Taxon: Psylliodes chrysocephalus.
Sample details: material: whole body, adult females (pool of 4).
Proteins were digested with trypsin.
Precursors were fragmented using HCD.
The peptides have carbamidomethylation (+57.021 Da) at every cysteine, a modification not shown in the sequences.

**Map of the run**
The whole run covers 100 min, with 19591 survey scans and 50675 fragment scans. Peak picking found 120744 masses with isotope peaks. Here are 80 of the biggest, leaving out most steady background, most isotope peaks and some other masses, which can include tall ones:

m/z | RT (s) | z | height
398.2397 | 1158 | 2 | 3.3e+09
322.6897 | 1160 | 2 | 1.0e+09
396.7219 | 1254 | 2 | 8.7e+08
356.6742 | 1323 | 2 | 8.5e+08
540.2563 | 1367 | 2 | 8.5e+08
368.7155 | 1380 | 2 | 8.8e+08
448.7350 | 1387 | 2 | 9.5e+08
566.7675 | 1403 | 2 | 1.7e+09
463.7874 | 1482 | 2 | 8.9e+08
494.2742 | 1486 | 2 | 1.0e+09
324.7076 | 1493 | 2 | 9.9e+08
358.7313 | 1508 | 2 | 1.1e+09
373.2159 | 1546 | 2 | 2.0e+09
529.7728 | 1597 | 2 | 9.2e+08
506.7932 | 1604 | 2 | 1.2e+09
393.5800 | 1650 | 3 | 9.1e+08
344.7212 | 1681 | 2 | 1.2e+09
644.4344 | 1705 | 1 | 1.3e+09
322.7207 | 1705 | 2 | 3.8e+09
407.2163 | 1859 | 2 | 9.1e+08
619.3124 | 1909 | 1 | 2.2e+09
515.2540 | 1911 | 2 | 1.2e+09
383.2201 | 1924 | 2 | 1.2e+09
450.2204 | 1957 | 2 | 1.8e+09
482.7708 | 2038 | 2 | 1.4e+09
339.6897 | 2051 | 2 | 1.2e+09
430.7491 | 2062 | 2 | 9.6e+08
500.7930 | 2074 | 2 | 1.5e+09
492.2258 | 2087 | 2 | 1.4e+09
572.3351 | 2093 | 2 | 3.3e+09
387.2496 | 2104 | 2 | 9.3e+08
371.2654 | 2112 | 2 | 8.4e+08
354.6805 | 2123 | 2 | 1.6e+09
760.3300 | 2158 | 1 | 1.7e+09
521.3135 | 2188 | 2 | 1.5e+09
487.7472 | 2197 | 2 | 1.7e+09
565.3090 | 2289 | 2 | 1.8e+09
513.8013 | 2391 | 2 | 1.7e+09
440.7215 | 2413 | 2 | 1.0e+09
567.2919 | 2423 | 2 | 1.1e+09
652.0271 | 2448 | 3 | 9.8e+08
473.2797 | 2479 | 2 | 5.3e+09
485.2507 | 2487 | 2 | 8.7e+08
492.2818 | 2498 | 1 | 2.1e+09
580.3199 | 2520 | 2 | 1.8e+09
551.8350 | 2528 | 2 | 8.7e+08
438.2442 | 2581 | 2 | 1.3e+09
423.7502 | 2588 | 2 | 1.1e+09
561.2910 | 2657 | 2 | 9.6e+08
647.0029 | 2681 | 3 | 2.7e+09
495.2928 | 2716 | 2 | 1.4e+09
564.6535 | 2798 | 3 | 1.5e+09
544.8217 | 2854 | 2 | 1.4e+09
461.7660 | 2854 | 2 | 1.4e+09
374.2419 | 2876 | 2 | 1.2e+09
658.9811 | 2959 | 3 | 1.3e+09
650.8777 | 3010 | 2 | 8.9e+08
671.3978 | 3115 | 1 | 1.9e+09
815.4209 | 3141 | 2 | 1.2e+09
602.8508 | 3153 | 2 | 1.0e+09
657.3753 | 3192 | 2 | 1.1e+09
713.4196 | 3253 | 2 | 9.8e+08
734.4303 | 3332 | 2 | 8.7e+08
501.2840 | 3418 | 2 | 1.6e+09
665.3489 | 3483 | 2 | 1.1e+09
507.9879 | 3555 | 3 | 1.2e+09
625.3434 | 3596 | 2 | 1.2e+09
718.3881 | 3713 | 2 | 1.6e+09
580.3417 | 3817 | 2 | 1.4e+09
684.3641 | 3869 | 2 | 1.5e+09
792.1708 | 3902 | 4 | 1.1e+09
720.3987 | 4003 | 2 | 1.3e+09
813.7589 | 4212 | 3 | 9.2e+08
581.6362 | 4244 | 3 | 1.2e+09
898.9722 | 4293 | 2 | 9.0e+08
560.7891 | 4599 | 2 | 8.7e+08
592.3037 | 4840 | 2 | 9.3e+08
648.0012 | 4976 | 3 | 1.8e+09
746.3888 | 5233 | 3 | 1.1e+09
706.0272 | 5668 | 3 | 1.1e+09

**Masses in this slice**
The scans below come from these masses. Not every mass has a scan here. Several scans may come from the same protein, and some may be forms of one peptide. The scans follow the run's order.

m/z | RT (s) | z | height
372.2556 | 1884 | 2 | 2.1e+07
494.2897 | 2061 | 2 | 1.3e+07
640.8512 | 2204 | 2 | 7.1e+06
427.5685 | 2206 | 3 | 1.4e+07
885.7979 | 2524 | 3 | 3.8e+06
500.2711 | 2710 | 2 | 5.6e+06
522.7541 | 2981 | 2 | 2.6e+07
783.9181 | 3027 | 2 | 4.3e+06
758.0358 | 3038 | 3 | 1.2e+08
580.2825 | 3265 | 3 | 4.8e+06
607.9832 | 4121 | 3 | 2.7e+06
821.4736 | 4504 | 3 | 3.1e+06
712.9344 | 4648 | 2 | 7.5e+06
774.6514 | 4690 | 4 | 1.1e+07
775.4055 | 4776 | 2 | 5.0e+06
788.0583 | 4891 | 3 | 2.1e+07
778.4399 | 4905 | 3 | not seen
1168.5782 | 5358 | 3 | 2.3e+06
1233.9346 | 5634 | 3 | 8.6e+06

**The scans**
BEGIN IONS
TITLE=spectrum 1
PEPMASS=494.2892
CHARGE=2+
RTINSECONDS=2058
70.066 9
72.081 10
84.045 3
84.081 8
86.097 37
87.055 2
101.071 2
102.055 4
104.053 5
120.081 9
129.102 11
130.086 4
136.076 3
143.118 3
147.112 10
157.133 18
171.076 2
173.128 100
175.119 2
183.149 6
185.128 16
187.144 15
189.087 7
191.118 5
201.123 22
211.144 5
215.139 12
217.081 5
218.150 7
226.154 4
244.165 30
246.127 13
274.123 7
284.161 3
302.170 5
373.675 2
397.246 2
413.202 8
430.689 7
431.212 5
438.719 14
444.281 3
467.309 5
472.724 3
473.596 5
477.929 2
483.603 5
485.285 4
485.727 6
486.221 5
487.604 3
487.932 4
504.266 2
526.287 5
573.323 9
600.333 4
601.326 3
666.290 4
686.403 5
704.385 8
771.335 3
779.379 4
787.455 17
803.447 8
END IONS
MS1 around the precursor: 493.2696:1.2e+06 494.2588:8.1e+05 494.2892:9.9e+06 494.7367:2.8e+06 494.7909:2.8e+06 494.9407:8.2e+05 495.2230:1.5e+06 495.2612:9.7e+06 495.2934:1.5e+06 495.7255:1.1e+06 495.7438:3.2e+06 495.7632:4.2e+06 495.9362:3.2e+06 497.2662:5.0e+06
Rank 1: SITLESIPK - confident
From: Uncharacterized protein (PSYICH_LOCUS4432, A0A9P0GA08)
Assigned peaks: 70.066 -> immonium P | 84.045 -> immonium E-H2O | 84.081 -> immonium K-NH3 | 86.097 -> immonium L/I | 102.055 -> immonium E | 129.102 -> y1-H2O+ | 130.086 -> y1-NH3+ | 147.112 -> y1+ | 173.128 -> a2+ | 183.149 -> internal IP-CO | 187.144 -> internal IT-CO | 189.087 -> internal ES-CO | 201.123 -> b2+ | 211.144 -> internal IP | 215.139 -> internal IT | 217.081 -> internal ES | 226.154 -> y2-H2O+ | 244.165 -> y2+ | 284.161 -> b3-H2O+ | 302.170 -> b3+ | 397.246 -> b4-H2O+ | 431.212 -> internal TLES | 444.281 -> y4+ | 485.285 -> p-H2O++ | 526.287 -> b5-H2O+ | 573.323 -> y5+ | 686.403 -> y6+ | 787.455 -> y7+

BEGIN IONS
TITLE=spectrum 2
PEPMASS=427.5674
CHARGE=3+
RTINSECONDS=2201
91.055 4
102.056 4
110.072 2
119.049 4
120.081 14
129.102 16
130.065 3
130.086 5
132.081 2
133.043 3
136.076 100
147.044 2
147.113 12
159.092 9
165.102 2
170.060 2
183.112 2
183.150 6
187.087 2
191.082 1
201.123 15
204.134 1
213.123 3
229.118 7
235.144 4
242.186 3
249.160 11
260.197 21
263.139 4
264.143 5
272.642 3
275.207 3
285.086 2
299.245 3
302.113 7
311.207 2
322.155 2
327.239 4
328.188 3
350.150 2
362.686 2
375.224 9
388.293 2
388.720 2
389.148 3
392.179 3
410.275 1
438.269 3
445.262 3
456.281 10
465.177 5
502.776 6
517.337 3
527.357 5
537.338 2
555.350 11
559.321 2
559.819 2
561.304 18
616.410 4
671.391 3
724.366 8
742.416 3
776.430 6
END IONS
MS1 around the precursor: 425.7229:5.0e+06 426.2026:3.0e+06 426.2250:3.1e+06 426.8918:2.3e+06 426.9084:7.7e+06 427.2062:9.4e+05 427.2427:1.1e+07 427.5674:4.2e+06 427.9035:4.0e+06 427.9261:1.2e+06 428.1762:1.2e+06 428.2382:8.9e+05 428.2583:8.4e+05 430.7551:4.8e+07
Rank 1: YLDLCVELKK - confident
From: Eukaryotic translation initiation factor 3 subunit A (PSYICH_LOCUS3804, A0A9P0CN51)
Assigned peaks: 102.056 -> immonium E | 129.102 -> y1-H2O+ | 130.086 -> y1-NH3+ | 133.043 -> immonium C(cam) | 136.076 -> immonium Y | 147.113 -> y1+ | 249.160 -> a2+ | 275.207 -> y2+ | 388.293 -> y3+ | 388.720 -> y6++ | 389.148 -> internal DLC | 392.179 -> b3+ | 445.262 -> y7++ | 502.776 -> y8++ | 517.337 -> y4+ | 559.321 -> y9++ | 559.819 -> y9++ 13C | 616.410 -> y5+ | 776.430 -> y6+

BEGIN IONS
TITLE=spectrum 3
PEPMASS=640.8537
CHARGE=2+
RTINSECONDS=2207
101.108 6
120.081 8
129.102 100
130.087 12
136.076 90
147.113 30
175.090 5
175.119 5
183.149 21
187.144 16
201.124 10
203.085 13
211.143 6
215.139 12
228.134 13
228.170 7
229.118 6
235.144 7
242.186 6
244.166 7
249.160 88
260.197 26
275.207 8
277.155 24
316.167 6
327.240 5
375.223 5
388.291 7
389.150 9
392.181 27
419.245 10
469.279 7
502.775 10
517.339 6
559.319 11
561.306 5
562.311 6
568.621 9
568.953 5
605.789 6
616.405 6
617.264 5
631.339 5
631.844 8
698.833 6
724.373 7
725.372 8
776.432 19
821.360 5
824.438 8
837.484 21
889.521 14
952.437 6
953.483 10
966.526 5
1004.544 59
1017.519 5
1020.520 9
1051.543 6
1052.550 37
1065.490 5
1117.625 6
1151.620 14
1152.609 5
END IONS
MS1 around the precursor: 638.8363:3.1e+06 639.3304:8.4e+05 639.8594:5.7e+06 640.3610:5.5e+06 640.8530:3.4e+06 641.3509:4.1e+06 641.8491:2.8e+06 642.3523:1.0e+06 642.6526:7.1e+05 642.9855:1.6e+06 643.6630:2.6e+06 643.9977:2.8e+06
The same neutral mass as scan 2, at another charge and at about the same time. Recurring here: that scan's y1+, y2+, y3+, y4+, y5+, y6+, y8++ and y9++.
Rank 1: YLDLCVELKK - fairly confident
From: Eukaryotic translation initiation factor 3 subunit A (PSYICH_LOCUS3804, A0A9P0CN51)
Assigned peaks: 101.108 -> immonium K | 129.102 -> y1-H2O+ | 130.087 -> y1-NH3+ | 136.076 -> immonium Y | 147.113 -> y1+ | 201.124 -> internal LD-CO | 229.118 -> internal LD | 242.186 -> internal LK | 249.160 -> a2+ | 275.207 -> y2+ | 277.155 -> b2+ | 388.291 -> y3+ | 389.150 -> internal DLC | 392.181 -> b3+ | 502.775 -> y8++ | 517.339 -> y4+ | 559.319 -> y9++ | 616.405 -> y5+ | 631.844 -> p-H2O++ | 776.432 -> y6+ | 889.521 -> y7+ | 1004.544 -> y8+ | 1117.625 -> y9+
Likely co-fragmented peptide: KVVEVYWDLK/2 at m/z 639.86, with 228.170 -> b2+ | 260.197 -> y2+ | 327.240 -> b3+ | 375.223 -> y3+ | 561.306 -> y4+ | 1051.543 -> y8+

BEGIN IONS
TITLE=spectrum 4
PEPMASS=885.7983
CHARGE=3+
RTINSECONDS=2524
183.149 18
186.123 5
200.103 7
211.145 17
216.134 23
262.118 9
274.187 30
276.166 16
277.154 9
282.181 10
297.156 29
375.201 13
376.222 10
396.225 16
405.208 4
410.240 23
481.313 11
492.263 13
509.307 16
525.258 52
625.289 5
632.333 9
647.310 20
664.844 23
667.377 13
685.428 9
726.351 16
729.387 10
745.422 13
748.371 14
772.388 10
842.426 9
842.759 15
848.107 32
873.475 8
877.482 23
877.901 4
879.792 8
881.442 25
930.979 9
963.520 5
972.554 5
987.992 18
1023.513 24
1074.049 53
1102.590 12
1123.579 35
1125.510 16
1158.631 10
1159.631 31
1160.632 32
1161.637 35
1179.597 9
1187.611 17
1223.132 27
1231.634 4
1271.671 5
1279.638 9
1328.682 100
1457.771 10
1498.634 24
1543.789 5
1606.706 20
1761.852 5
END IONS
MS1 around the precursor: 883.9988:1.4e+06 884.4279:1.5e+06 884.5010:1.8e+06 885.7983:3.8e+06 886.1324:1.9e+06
Rank 1: LPAQVTANVSMSKPETQQLNLETR - confident
From: Eukaryotic translation initiation factor 3 subunit A (PSYICH_LOCUS3804, A0A9P0CN51)
Assigned peaks: 183.149 -> a2+ | 200.103 -> internal AQ | 211.145 -> b2+ | 216.134 -> internal SK | 276.166 -> y2+ | 282.181 -> b3+ | 297.156 -> internal PAQ | 396.225 -> internal PAQV | 405.208 -> y3+ | 410.240 -> b4+ | 481.313 -> a5+ | 492.263 -> y8-H2O++ | 509.307 -> b5+ | 632.333 -> y5+ | 664.844 -> y11++ | 745.422 -> y6+ | 848.107 -> y23+++ | 873.475 -> y7+ | 877.482 -> b9-NH3+ | 879.792 -> p-H2O+++ | 881.442 -> y15++ | 930.979 -> y16++ | 963.520 -> b10-H2O+ | 987.992 -> y17++ | 1023.513 -> y18++ | 1074.049 -> y19++ | 1102.590 -> y9+ | 1123.579 -> y20++ | 1187.611 -> y21++ | 1223.132 -> y22++ | 1231.634 -> y10+ | 1271.671 -> y23++ | 1328.682 -> y11+ | 1543.789 -> y13+ | 1761.852 -> y15+

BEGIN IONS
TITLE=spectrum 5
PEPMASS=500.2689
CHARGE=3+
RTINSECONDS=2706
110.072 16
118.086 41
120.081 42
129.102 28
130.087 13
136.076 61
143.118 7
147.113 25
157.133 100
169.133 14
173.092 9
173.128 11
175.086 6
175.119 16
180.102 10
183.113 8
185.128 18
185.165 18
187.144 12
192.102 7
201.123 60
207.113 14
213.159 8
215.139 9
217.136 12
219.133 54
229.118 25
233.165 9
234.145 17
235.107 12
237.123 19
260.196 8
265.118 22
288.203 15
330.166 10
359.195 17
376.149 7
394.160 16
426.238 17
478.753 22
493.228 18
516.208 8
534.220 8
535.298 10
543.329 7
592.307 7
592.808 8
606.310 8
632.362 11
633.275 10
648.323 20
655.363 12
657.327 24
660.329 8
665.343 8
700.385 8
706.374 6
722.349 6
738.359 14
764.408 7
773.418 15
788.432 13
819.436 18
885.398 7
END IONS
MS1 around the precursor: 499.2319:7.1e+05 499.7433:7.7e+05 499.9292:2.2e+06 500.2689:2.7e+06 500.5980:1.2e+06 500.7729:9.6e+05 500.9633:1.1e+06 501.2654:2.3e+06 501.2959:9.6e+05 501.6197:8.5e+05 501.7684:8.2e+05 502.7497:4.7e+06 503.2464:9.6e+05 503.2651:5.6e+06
Rank 1: AIEDIHNLMNLSK picked at isotope +1 - fairly confident
From: Eukaryotic translation initiation factor 3 subunit A (PSYICH_LOCUS3804, A0A9P0CN51)
Assigned peaks: 110.072 -> immonium H | 129.102 -> y1-H2O+ | 130.087 -> y1-NH3+ | 147.113 -> y1+ | 157.133 -> a2+ | 185.128 -> b2+ | 234.145 -> y2+ | 478.753 -> y8++ | 535.298 -> y9++ | 592.307 -> y5+ | 592.808 -> y10++ | 648.323 -> y11-H2O++ | 657.327 -> y11++ | 819.436 -> y7+

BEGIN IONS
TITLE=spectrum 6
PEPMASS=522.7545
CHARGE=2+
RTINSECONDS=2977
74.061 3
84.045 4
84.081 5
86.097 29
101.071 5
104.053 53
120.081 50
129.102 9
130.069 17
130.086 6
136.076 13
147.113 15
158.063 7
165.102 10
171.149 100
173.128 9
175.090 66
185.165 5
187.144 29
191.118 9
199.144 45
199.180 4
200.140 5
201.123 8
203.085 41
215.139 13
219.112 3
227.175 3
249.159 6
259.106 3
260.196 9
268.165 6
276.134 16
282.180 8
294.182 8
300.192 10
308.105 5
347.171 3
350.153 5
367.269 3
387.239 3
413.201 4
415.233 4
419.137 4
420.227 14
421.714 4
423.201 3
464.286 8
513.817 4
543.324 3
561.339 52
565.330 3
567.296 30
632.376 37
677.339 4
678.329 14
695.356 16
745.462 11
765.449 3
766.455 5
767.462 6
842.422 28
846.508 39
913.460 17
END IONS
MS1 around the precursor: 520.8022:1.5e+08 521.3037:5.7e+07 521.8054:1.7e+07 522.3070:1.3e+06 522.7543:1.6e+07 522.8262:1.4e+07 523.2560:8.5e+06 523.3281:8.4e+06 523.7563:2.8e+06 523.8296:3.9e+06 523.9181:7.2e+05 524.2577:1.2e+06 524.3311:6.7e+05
Rank 1: MAFQFCLK - confident
From: Eukaryotic translation initiation factor 3 subunit A (PSYICH_LOCUS3804, A0A9P0CN51)
Assigned peaks: 84.045 -> immonium Q-NH3 | 84.081 -> immonium K-NH3 | 86.097 -> immonium L/I | 101.071 -> immonium Q | 104.053 -> immonium M | 120.081 -> immonium F | 129.102 -> y1-H2O+ | 130.086 -> y1-NH3+ | 147.113 -> y1+ | 175.090 -> a2+ | 191.118 -> internal AF-CO | 203.085 -> b2+ | 219.112 -> internal AF | 260.196 -> y2+ | 276.134 -> internal FQ | 308.105 -> internal FC | 347.171 -> internal AFQ | 350.153 -> b3+ | 413.201 -> y6-NH3++ | 420.227 -> y3+ | 421.714 -> y6++ | 423.201 -> internal FQF | 567.296 -> y4+ | 678.329 -> y5-NH3+ | 695.356 -> y5+ | 842.422 -> y6+ | 913.460 -> y7+
Likely co-fragmented peptide: VVTIAPGLFK/2 at m/z 522.83, with 199.144 -> b2+ | 294.182 -> y2+ | 300.192 -> b3+ | 464.286 -> y4+ | 561.339 -> y5+ | 632.376 -> y6+ | 745.462 -> y7+ | 846.508 -> y8+

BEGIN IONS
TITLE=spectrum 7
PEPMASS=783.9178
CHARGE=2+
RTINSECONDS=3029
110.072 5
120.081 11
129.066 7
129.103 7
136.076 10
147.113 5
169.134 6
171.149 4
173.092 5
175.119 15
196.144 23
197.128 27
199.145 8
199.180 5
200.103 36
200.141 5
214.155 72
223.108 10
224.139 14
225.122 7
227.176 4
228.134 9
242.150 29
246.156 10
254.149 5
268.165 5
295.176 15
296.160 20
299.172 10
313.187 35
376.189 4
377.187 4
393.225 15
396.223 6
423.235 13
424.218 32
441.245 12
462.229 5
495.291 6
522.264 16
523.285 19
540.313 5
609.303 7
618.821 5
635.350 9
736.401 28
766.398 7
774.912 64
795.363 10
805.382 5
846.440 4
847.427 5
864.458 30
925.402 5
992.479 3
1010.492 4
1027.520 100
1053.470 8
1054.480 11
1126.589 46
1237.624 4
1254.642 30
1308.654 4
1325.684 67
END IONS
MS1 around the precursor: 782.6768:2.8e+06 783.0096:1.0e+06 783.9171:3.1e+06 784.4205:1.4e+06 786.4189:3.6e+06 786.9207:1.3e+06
Rank 1: QIAQVYQTIEFAR - confident
From: Eukaryotic translation initiation factor 3 subunit A (PSYICH_LOCUS3804, A0A9P0CN51)
Assigned peaks: 120.081 -> immonium F | 136.076 -> immonium Y | 175.119 -> y1+ | 200.103 -> internal AQ | 200.141 -> internal QV-CO | 214.155 -> a2+ | 224.139 -> b2-H2O+ | 225.122 -> b2-NH3+ | 228.134 -> internal QV | 242.150 -> b2+ | 246.156 -> y2+ | 295.176 -> b3-H2O+ | 296.160 -> b3-NH3+ | 299.172 -> internal AQV | 313.187 -> b3+ | 393.225 -> y3+ | 423.235 -> b4-H2O+ | 424.218 -> b4-NH3+ | 441.245 -> b4+ | 522.264 -> y4+ | 523.285 -> b5-NH3+ | 540.313 -> b5+ | 618.821 -> y10-H2O++ | 635.350 -> y5+ | 736.401 -> y6+ | 774.912 -> p-H2O++ | 846.440 -> y7-H2O+ | 847.427 -> y7-NH3+ | 864.458 -> y7+ | 1010.492 -> y8-NH3+ | 1027.520 -> y8+ | 1126.589 -> y9+ | 1237.624 -> y10-NH3+ | 1254.642 -> y10+ | 1308.654 -> y11-NH3+ | 1325.684 -> y11+

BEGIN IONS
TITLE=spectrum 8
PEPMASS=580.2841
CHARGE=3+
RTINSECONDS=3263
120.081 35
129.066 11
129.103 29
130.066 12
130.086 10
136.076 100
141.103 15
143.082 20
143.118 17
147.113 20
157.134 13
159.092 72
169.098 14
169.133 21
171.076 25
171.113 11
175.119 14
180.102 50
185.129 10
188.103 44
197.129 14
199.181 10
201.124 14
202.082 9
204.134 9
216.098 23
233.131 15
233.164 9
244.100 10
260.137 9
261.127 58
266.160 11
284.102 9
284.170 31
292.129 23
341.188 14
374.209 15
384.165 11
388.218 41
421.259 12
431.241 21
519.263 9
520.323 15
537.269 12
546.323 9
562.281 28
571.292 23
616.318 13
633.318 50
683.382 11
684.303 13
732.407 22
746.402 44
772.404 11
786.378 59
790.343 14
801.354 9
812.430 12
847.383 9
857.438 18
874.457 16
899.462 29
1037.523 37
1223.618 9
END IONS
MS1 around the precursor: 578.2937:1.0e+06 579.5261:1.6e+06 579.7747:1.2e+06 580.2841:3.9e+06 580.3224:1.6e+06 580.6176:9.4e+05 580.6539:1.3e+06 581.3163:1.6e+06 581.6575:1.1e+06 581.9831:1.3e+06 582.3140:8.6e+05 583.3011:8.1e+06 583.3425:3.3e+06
Rank 1: NTWNSVYQLAMFHK - confident
From: Uncharacterized protein (PSYICH_LOCUS4432, A0A9P0GA08)
Assigned peaks: 120.081 -> immonium F | 129.103 -> y1-H2O+ | 130.086 -> y1-NH3+ | 136.076 -> immonium Y | 147.113 -> y1+ | 157.134 -> internal LA-CO | 159.092 -> immonium W | 185.129 -> internal LA | 188.103 -> a2+ | 202.082 -> internal NS | 216.098 -> b2+ | 266.160 -> y2-H2O+ | 284.170 -> y2+ | 292.129 -> internal YQ | 384.165 -> b3-H2O+ | 431.241 -> y3+ | 519.263 -> y8++ | 562.281 -> y4+ | 633.318 -> y5+ | 684.303 -> b6-H2O+ | 746.402 -> y6+ | 857.438 -> y7-NH3+ | 874.457 -> y7+ | 1037.523 -> y8+ | 1223.618 -> y10+

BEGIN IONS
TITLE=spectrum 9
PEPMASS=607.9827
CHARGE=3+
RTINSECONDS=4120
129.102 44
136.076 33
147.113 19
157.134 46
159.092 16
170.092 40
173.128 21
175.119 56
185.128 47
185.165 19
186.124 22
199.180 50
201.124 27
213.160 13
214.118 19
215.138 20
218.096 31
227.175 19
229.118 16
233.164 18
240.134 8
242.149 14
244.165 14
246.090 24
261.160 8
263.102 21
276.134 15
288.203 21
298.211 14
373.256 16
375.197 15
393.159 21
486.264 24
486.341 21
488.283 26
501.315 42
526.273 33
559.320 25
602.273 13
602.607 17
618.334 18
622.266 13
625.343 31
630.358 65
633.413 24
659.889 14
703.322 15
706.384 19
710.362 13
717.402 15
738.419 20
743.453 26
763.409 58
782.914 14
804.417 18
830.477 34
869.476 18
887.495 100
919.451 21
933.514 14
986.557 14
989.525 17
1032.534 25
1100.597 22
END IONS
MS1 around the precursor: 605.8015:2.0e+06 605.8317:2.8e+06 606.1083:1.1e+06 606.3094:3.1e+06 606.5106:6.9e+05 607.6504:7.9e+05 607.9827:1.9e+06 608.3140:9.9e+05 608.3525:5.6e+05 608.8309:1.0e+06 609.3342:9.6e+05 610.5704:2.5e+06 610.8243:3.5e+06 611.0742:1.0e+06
Rank 1: NMFQTVNVGSLENVIR picked at isotope +1 - confident
From: Eukaryotic translation initiation factor 3 subunit A (PSYICH_LOCUS3804, A0A9P0CN51)
Assigned peaks: 175.119 -> y1+ | 218.096 -> a2+ | 246.090 -> b2+ | 288.203 -> y2+ | 393.159 -> b3+ | 501.315 -> y4+ | 622.266 -> b5+ | 630.358 -> y5+ | 703.322 -> b6-H2O+ | 706.384 -> y13-NH3++ | 830.477 -> y7+ | 869.476 -> y8-H2O+ | 887.495 -> y8+ | 986.557 -> y9+ | 1100.597 -> y10+

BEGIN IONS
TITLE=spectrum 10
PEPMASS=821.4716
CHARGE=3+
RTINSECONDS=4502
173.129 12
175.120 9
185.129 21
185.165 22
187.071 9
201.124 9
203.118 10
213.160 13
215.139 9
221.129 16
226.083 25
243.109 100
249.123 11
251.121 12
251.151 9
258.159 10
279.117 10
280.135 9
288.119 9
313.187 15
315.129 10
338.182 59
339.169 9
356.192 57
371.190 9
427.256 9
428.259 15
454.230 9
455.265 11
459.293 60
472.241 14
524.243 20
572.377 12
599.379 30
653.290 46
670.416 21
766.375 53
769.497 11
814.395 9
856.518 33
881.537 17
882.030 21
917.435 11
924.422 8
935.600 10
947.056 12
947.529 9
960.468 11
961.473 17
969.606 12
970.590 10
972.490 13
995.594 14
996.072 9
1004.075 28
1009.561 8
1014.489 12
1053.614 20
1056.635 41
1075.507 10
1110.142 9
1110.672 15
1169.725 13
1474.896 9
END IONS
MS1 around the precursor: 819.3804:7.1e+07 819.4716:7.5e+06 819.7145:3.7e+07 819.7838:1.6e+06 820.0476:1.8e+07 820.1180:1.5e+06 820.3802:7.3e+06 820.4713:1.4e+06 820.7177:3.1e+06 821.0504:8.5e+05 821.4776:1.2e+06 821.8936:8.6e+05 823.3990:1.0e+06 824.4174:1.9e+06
Rank 1: NQLVNMSTVLNQAIHIIIPSKK picked at isotope +1 - fairly confident
From: Eukaryotic translation initiation factor 3 subunit A (PSYICH_LOCUS3804, A0A9P0CN51)
Assigned peaks: 226.083 -> b2-NH3+ | 243.109 -> b2+ | 313.187 -> internal QAI | 338.182 -> b3-H2O+ | 339.169 -> b3-NH3+ | 356.192 -> b3+ | 455.265 -> b4+ | 459.293 -> y4+ | 572.377 -> y5+ | 881.537 -> y16++ | 935.600 -> y8+ | 947.056 -> y17++ | 1004.075 -> y18++ | 1053.614 -> y19++ | 1110.142 -> y20++ | 1474.896 -> y13+

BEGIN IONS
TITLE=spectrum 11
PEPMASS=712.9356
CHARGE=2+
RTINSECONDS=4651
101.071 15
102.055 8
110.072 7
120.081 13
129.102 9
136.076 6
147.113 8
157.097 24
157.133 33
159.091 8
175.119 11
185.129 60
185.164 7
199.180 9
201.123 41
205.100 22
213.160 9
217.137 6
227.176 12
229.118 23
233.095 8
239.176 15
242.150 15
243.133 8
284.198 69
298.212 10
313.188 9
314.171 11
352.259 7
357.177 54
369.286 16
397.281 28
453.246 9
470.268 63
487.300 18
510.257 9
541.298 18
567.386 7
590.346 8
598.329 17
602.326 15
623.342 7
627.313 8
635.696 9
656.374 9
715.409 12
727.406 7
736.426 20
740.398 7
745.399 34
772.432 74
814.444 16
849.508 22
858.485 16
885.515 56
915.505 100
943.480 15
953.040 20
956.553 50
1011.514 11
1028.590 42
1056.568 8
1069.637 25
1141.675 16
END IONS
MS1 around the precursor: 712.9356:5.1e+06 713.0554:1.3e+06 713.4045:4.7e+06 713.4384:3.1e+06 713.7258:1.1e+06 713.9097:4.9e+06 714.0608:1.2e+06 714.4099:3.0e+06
Rank 1: LAVLLGLFQPPTR - confident
From: Eukaryotic translation initiation factor 3 subunit A (PSYICH_LOCUS3804, A0A9P0CN51)
Assigned peaks: 101.071 -> immonium Q | 120.081 -> immonium F | 157.133 -> a2+ | 175.119 -> y1+ | 185.129 -> b2+ | 284.198 -> b3+ | 369.286 -> a4+ | 397.281 -> b4+ | 453.246 -> y4-NH3+ | 470.268 -> y4+ | 567.386 -> b6+ | 598.329 -> y5+ | 745.399 -> y6+ | 858.485 -> y7+ | 915.505 -> y8+ | 1028.590 -> y9+ | 1141.675 -> y10+
Likely co-fragmented peptide: DIQLALGLDLQAR/2 at m/z 713.41, with 229.118 -> b2+ | 357.177 -> b3+ | 487.300 -> y4+ | 541.298 -> b5+ | 602.326 -> y5+ | 715.409 -> y6+ | 772.432 -> y7+ | 885.515 -> y8+ | 956.553 -> y9+ | 1069.637 -> y10+

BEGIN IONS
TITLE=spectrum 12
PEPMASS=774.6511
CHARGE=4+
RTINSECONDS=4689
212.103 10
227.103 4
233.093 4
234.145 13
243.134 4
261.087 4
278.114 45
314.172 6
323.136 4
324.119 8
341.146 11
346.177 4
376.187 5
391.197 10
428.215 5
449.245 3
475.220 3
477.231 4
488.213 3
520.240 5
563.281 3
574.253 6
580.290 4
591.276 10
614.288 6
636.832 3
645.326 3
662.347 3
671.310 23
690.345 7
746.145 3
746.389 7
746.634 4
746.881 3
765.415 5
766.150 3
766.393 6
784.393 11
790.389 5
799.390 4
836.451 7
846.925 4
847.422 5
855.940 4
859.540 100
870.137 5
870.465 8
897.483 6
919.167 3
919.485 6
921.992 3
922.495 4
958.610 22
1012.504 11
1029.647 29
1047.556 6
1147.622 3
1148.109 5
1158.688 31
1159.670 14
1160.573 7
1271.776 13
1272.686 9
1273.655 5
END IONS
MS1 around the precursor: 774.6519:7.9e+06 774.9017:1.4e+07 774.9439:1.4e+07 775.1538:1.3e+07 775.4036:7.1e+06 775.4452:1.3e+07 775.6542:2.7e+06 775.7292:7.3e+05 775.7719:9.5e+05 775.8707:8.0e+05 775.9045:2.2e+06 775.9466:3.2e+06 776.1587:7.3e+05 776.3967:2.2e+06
Rank 1: NPEFTGGVSLGGHSLGSLILFDLLGHQDSK - confident
From: Uncharacterized protein (PSYICH_LOCUS4432, A0A9P0GA08)
Assigned peaks: 212.103 -> b2+ | 234.145 -> y2+ | 323.136 -> b3-H2O+ | 324.119 -> b3-NH3+ | 341.146 -> b3+ | 376.187 -> internal LFD | 449.245 -> y8++ | 475.220 -> internal PEFT | 477.231 -> y4+ | 488.213 -> b4+ | 580.290 -> y10++ | 614.288 -> y5+ | 636.832 -> y11++ | 671.310 -> y6+ | 746.145 -> y29++++ | 765.415 -> y22+++ | 766.393 -> y7-H2O+ | 784.393 -> y7+ | 790.389 -> b17-H2O++ | 799.390 -> b17++ | 836.451 -> y25+++ | 846.925 -> b18-H2O++ | 847.422 -> b18-NH3++ | 855.940 -> b18++ | 870.137 -> y26+++ | 870.465 -> y26+++ 13C | 897.483 -> y8+ | 919.167 -> y27+++ | 921.992 -> y17++ | 922.495 -> y17++ 13C | 1012.504 -> y9+ | 1047.556 -> y20++ | 1147.622 -> y22++

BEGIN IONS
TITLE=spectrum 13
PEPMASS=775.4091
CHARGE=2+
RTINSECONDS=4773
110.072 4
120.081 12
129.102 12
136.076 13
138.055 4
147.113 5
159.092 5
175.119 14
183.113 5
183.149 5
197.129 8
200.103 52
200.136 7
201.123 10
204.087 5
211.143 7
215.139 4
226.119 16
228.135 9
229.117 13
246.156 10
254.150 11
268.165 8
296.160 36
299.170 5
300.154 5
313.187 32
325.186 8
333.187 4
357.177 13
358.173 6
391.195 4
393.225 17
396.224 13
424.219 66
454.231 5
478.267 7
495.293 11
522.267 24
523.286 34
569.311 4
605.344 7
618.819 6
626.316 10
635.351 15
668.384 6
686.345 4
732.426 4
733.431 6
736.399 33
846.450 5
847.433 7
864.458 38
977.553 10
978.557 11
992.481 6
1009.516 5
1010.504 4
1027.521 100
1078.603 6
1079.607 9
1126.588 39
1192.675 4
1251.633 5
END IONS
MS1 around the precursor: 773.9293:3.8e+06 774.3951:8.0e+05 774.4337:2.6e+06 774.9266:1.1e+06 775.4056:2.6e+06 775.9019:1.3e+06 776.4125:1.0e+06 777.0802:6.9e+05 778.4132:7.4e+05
Compared with scan 7, the neutral mass is about 17.02 Da lighter. The peaks in common include scan 7's y2+, y3+, y4+, y5+, y6+, y7+, y8+ and y9+. Shifted by that mass: scan 7's b3+ to 296.160, b4+ to 424.219, b5+ to 523.286.
Rank 1: [Gln->pyro-Glu]-QIAQVYQTIEFAR - fairly confident
From: Eukaryotic translation initiation factor 3 subunit A (PSYICH_LOCUS3804, A0A9P0CN51)
Assigned peaks: 120.081 -> immonium F | 136.076 -> immonium Y | 175.119 -> y1+ | 197.129 -> a2+ | 200.103 -> internal AQ | 215.139 -> internal TI | 228.135 -> internal QV | 246.156 -> y2+ | 268.165 -> a3+ | 296.160 -> b3+ | 299.170 -> internal AQV | 313.187 -> internal IAQ | 391.195 -> internal QVY | 393.225 -> y3+ | 396.224 -> a4+ | 424.219 -> b4+ | 495.293 -> a5+ | 522.267 -> y4+ | 523.286 -> b5+ | 618.819 -> y10-H2O++ | 635.351 -> y5+ | 686.345 -> b6+ | 736.399 -> y6+ | 846.450 -> y7-H2O+ | 847.433 -> y7-NH3+ | 864.458 -> y7+ | 1009.516 -> y8-H2O+ | 1027.521 -> y8+ | 1126.588 -> y9+

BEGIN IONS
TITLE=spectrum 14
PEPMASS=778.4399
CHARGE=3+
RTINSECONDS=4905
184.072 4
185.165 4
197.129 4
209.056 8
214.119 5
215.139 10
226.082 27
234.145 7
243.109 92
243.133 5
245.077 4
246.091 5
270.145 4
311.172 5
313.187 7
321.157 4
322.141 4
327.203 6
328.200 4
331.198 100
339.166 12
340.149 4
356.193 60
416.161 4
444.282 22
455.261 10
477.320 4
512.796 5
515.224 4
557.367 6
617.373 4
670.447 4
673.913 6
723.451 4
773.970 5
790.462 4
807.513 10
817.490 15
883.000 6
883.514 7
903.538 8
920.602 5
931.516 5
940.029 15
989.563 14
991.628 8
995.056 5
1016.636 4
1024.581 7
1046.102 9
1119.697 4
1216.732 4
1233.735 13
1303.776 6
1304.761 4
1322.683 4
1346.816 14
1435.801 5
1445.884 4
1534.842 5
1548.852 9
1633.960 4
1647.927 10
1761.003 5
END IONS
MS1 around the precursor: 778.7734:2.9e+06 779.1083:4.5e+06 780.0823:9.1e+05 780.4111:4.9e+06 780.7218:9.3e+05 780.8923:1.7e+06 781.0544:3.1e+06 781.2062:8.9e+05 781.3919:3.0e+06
Rank 1: NQLVNMSTVLNQAIHIIIPSK - confident
From: Eukaryotic translation initiation factor 3 subunit A (PSYICH_LOCUS3804, A0A9P0CN51)
Assigned peaks: 214.119 -> internal VN | 226.082 -> b2-NH3+ | 234.145 -> y2+ | 243.109 -> b2+ | 246.091 -> internal NM | 313.187 -> y3-H2O+ | 327.203 -> internal LVN | 328.200 -> a3+ | 331.198 -> y3+ | 339.166 -> b3-NH3+ | 356.193 -> b3+ | 444.282 -> y4+ | 455.261 -> b4+ | 477.320 -> internal IHII | 557.367 -> y5+ | 617.373 -> y11++ | 670.447 -> y6+ | 673.913 -> y12++ | 723.451 -> y13++ | 773.970 -> y14++ | 807.513 -> y7+ | 817.490 -> y15++ | 883.000 -> y16++ | 920.602 -> y8+ | 931.516 -> y17-NH3++ | 940.029 -> y17++ | 989.563 -> y18++ | 991.628 -> y9+ | 1046.102 -> y19++ | 1119.697 -> y10+ | 1233.735 -> y11+ | 1346.816 -> y12+ | 1445.884 -> y13+ | 1633.960 -> y15+

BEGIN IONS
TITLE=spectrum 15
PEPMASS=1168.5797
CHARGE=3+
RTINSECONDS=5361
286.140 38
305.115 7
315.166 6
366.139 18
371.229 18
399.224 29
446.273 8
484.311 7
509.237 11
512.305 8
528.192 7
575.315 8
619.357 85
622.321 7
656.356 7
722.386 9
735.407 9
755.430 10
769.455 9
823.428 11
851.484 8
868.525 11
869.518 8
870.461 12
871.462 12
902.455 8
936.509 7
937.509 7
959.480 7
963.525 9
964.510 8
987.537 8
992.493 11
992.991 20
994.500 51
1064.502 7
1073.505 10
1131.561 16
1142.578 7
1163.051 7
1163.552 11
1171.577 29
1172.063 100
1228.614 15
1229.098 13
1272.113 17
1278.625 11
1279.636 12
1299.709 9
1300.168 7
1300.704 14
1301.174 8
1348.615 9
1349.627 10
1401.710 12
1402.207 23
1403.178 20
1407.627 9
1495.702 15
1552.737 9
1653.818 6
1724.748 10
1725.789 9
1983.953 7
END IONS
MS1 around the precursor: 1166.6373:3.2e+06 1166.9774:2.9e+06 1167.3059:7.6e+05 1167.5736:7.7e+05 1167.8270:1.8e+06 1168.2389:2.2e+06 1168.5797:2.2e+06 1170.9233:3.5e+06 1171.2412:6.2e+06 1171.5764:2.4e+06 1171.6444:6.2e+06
Rank 1: GLDILGENFSLPTCPSFFN[Deamidated]IFHPYDPIAYR picked at isotope +2 - fairly confident
From: Uncharacterized protein (PSYICH_LOCUS4432, A0A9P0GA08)
Assigned peaks: 286.140 -> b3+ | 371.229 -> a4+ | 399.224 -> b4+ | 484.311 -> a5+ | 512.305 -> b5+ | 619.357 -> y5+ | 959.480 -> b9+ | 992.991 -> y16++ | 994.500 -> y8+ | 1064.502 -> y17-NH3++ | 1131.561 -> y9+ | 1142.578 -> b11-NH3+ | 1163.051 -> y19-H2O++ | 1163.552 -> y19-NH3++ | 1172.063 -> y19++ | 1228.614 -> y20++ | 1272.113 -> y21++ | 1278.625 -> y10+ | 1279.636 -> y10+ 13C | 1495.702 -> y25++ | 1653.818 -> y13+

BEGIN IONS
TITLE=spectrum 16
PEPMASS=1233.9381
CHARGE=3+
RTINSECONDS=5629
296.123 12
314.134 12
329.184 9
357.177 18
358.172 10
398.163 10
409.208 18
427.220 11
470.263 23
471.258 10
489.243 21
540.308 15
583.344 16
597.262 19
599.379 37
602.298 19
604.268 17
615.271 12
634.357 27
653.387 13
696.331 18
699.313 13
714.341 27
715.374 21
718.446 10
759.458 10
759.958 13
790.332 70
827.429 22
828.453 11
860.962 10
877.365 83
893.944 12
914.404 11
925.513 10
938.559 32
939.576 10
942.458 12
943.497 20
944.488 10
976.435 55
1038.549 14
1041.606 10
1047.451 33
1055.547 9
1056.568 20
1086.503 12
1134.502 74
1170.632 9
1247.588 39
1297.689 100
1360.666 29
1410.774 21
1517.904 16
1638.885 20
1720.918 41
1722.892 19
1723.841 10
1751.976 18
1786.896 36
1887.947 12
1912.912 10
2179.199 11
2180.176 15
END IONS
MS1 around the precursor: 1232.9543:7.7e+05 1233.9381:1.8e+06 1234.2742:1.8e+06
Rank 1: EQSAQAVIDIDDLDNLATPESILLSAVSGEDAQDR picked at isotope +1 - fairly confident
From: Eukaryotic translation initiation factor 3 subunit A (PSYICH_LOCUS3804, A0A9P0CN51)
Assigned peaks: 296.123 -> internal PES-H2O | 314.134 -> internal PES | 358.172 -> internal SAQA | 398.163 -> b4-H2O+ | 427.220 -> internal PESI | 489.243 -> y4+ | 597.262 -> b6-H2O+ | 604.268 -> y5+ | 615.271 -> b6+ | 653.387 -> internal PESILL | 696.331 -> b7-H2O+ | 714.341 -> b7+ | 790.332 -> y7+ | 827.429 -> b8+ | 877.365 -> y8+ | 893.944 -> y17++ | 942.458 -> b9+ | 976.435 -> y9+ | 1055.547 -> b10+ | 1134.502 -> y11+ | 1247.588 -> y12+ | 1360.666 -> y13+ | 1786.896 -> y17+ | 1887.947 -> y18+ | 1912.912 -> b18+

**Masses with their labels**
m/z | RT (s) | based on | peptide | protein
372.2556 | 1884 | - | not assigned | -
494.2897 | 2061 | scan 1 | SITLESIPK | Uncharacterized protein (A0A9P0GA08)
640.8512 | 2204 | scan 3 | YLDLCVELKK | Eukaryotic translation initiation factor 3 subunit A (A0A9P0CN51)
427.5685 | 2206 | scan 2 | YLDLCVELKK | Eukaryotic translation initiation factor 3 subunit A (A0A9P0CN51)
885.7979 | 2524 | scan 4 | LPAQVTANVSMSKPETQQLNLETR | Eukaryotic translation initiation factor 3 subunit A (A0A9P0CN51)
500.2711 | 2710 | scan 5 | AIEDIHNLMNLSK picked at isotope +1 | Eukaryotic translation initiation factor 3 subunit A (A0A9P0CN51)
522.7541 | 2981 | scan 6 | MAFQFCLK | Eukaryotic translation initiation factor 3 subunit A (A0A9P0CN51)
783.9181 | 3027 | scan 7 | QIAQVYQTIEFAR | Eukaryotic translation initiation factor 3 subunit A (A0A9P0CN51)
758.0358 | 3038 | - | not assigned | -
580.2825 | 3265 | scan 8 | NTWNSVYQLAMFHK | Uncharacterized protein (A0A9P0GA08)
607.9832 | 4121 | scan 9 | NMFQTVNVGSLENVIR picked at isotope +1 | Eukaryotic translation initiation factor 3 subunit A (A0A9P0CN51)
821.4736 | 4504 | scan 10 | NQLVNMSTVLNQAIHIIIPSKK picked at isotope +1 | Eukaryotic translation initiation factor 3 subunit A (A0A9P0CN51)
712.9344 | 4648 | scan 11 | LAVLLGLFQPPTR | Eukaryotic translation initiation factor 3 subunit A (A0A9P0CN51)
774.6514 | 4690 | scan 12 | NPEFTGGVSLGGHSLGSLILFDLLGHQDSK | Uncharacterized protein (A0A9P0GA08)
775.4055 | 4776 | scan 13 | [Gln->pyro-Glu]-QIAQVYQTIEFAR | Eukaryotic translation initiation factor 3 subunit A (A0A9P0CN51)
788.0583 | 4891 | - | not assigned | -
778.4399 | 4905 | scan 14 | NQLVNMSTVLNQAIHIIIPSK | Eukaryotic translation initiation factor 3 subunit A (A0A9P0CN51)
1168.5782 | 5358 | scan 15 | GLDILGENFSLPTCPSFFN[Deamidated]IFHPYDPIAYR picked at isotope +2 | Uncharacterized protein (A0A9P0GA08)
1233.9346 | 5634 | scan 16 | EQSAQAVIDIDDLDNLATPESILLSAVSGEDAQDR picked at isotope +1 | Eukaryotic translation initiation factor 3 subunit A (A0A9P0CN51)

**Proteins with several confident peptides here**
- Scans 1, 8, 12 and 15: 4 peptides of Uncharacterized protein (PSYICH_LOCUS4432, A0A9P0GA08). These scans cover residues 630-638, 681-710, 778-807 and 858-871 of its 1023 residues.
- Scans 2, 3, 4, 5, 6, 7, 9, 10, 11, 13, 14 and 16: 10 peptides of Eukaryotic translation initiation factor 3 subunit A (PSYICH_LOCUS3804, A0A9P0CN51). These scans cover residues 56-65, 78-93, 108-142, 182-189, 213-236, 255-267, 358-370, 443-455 and 522-543 of its 1152 residues.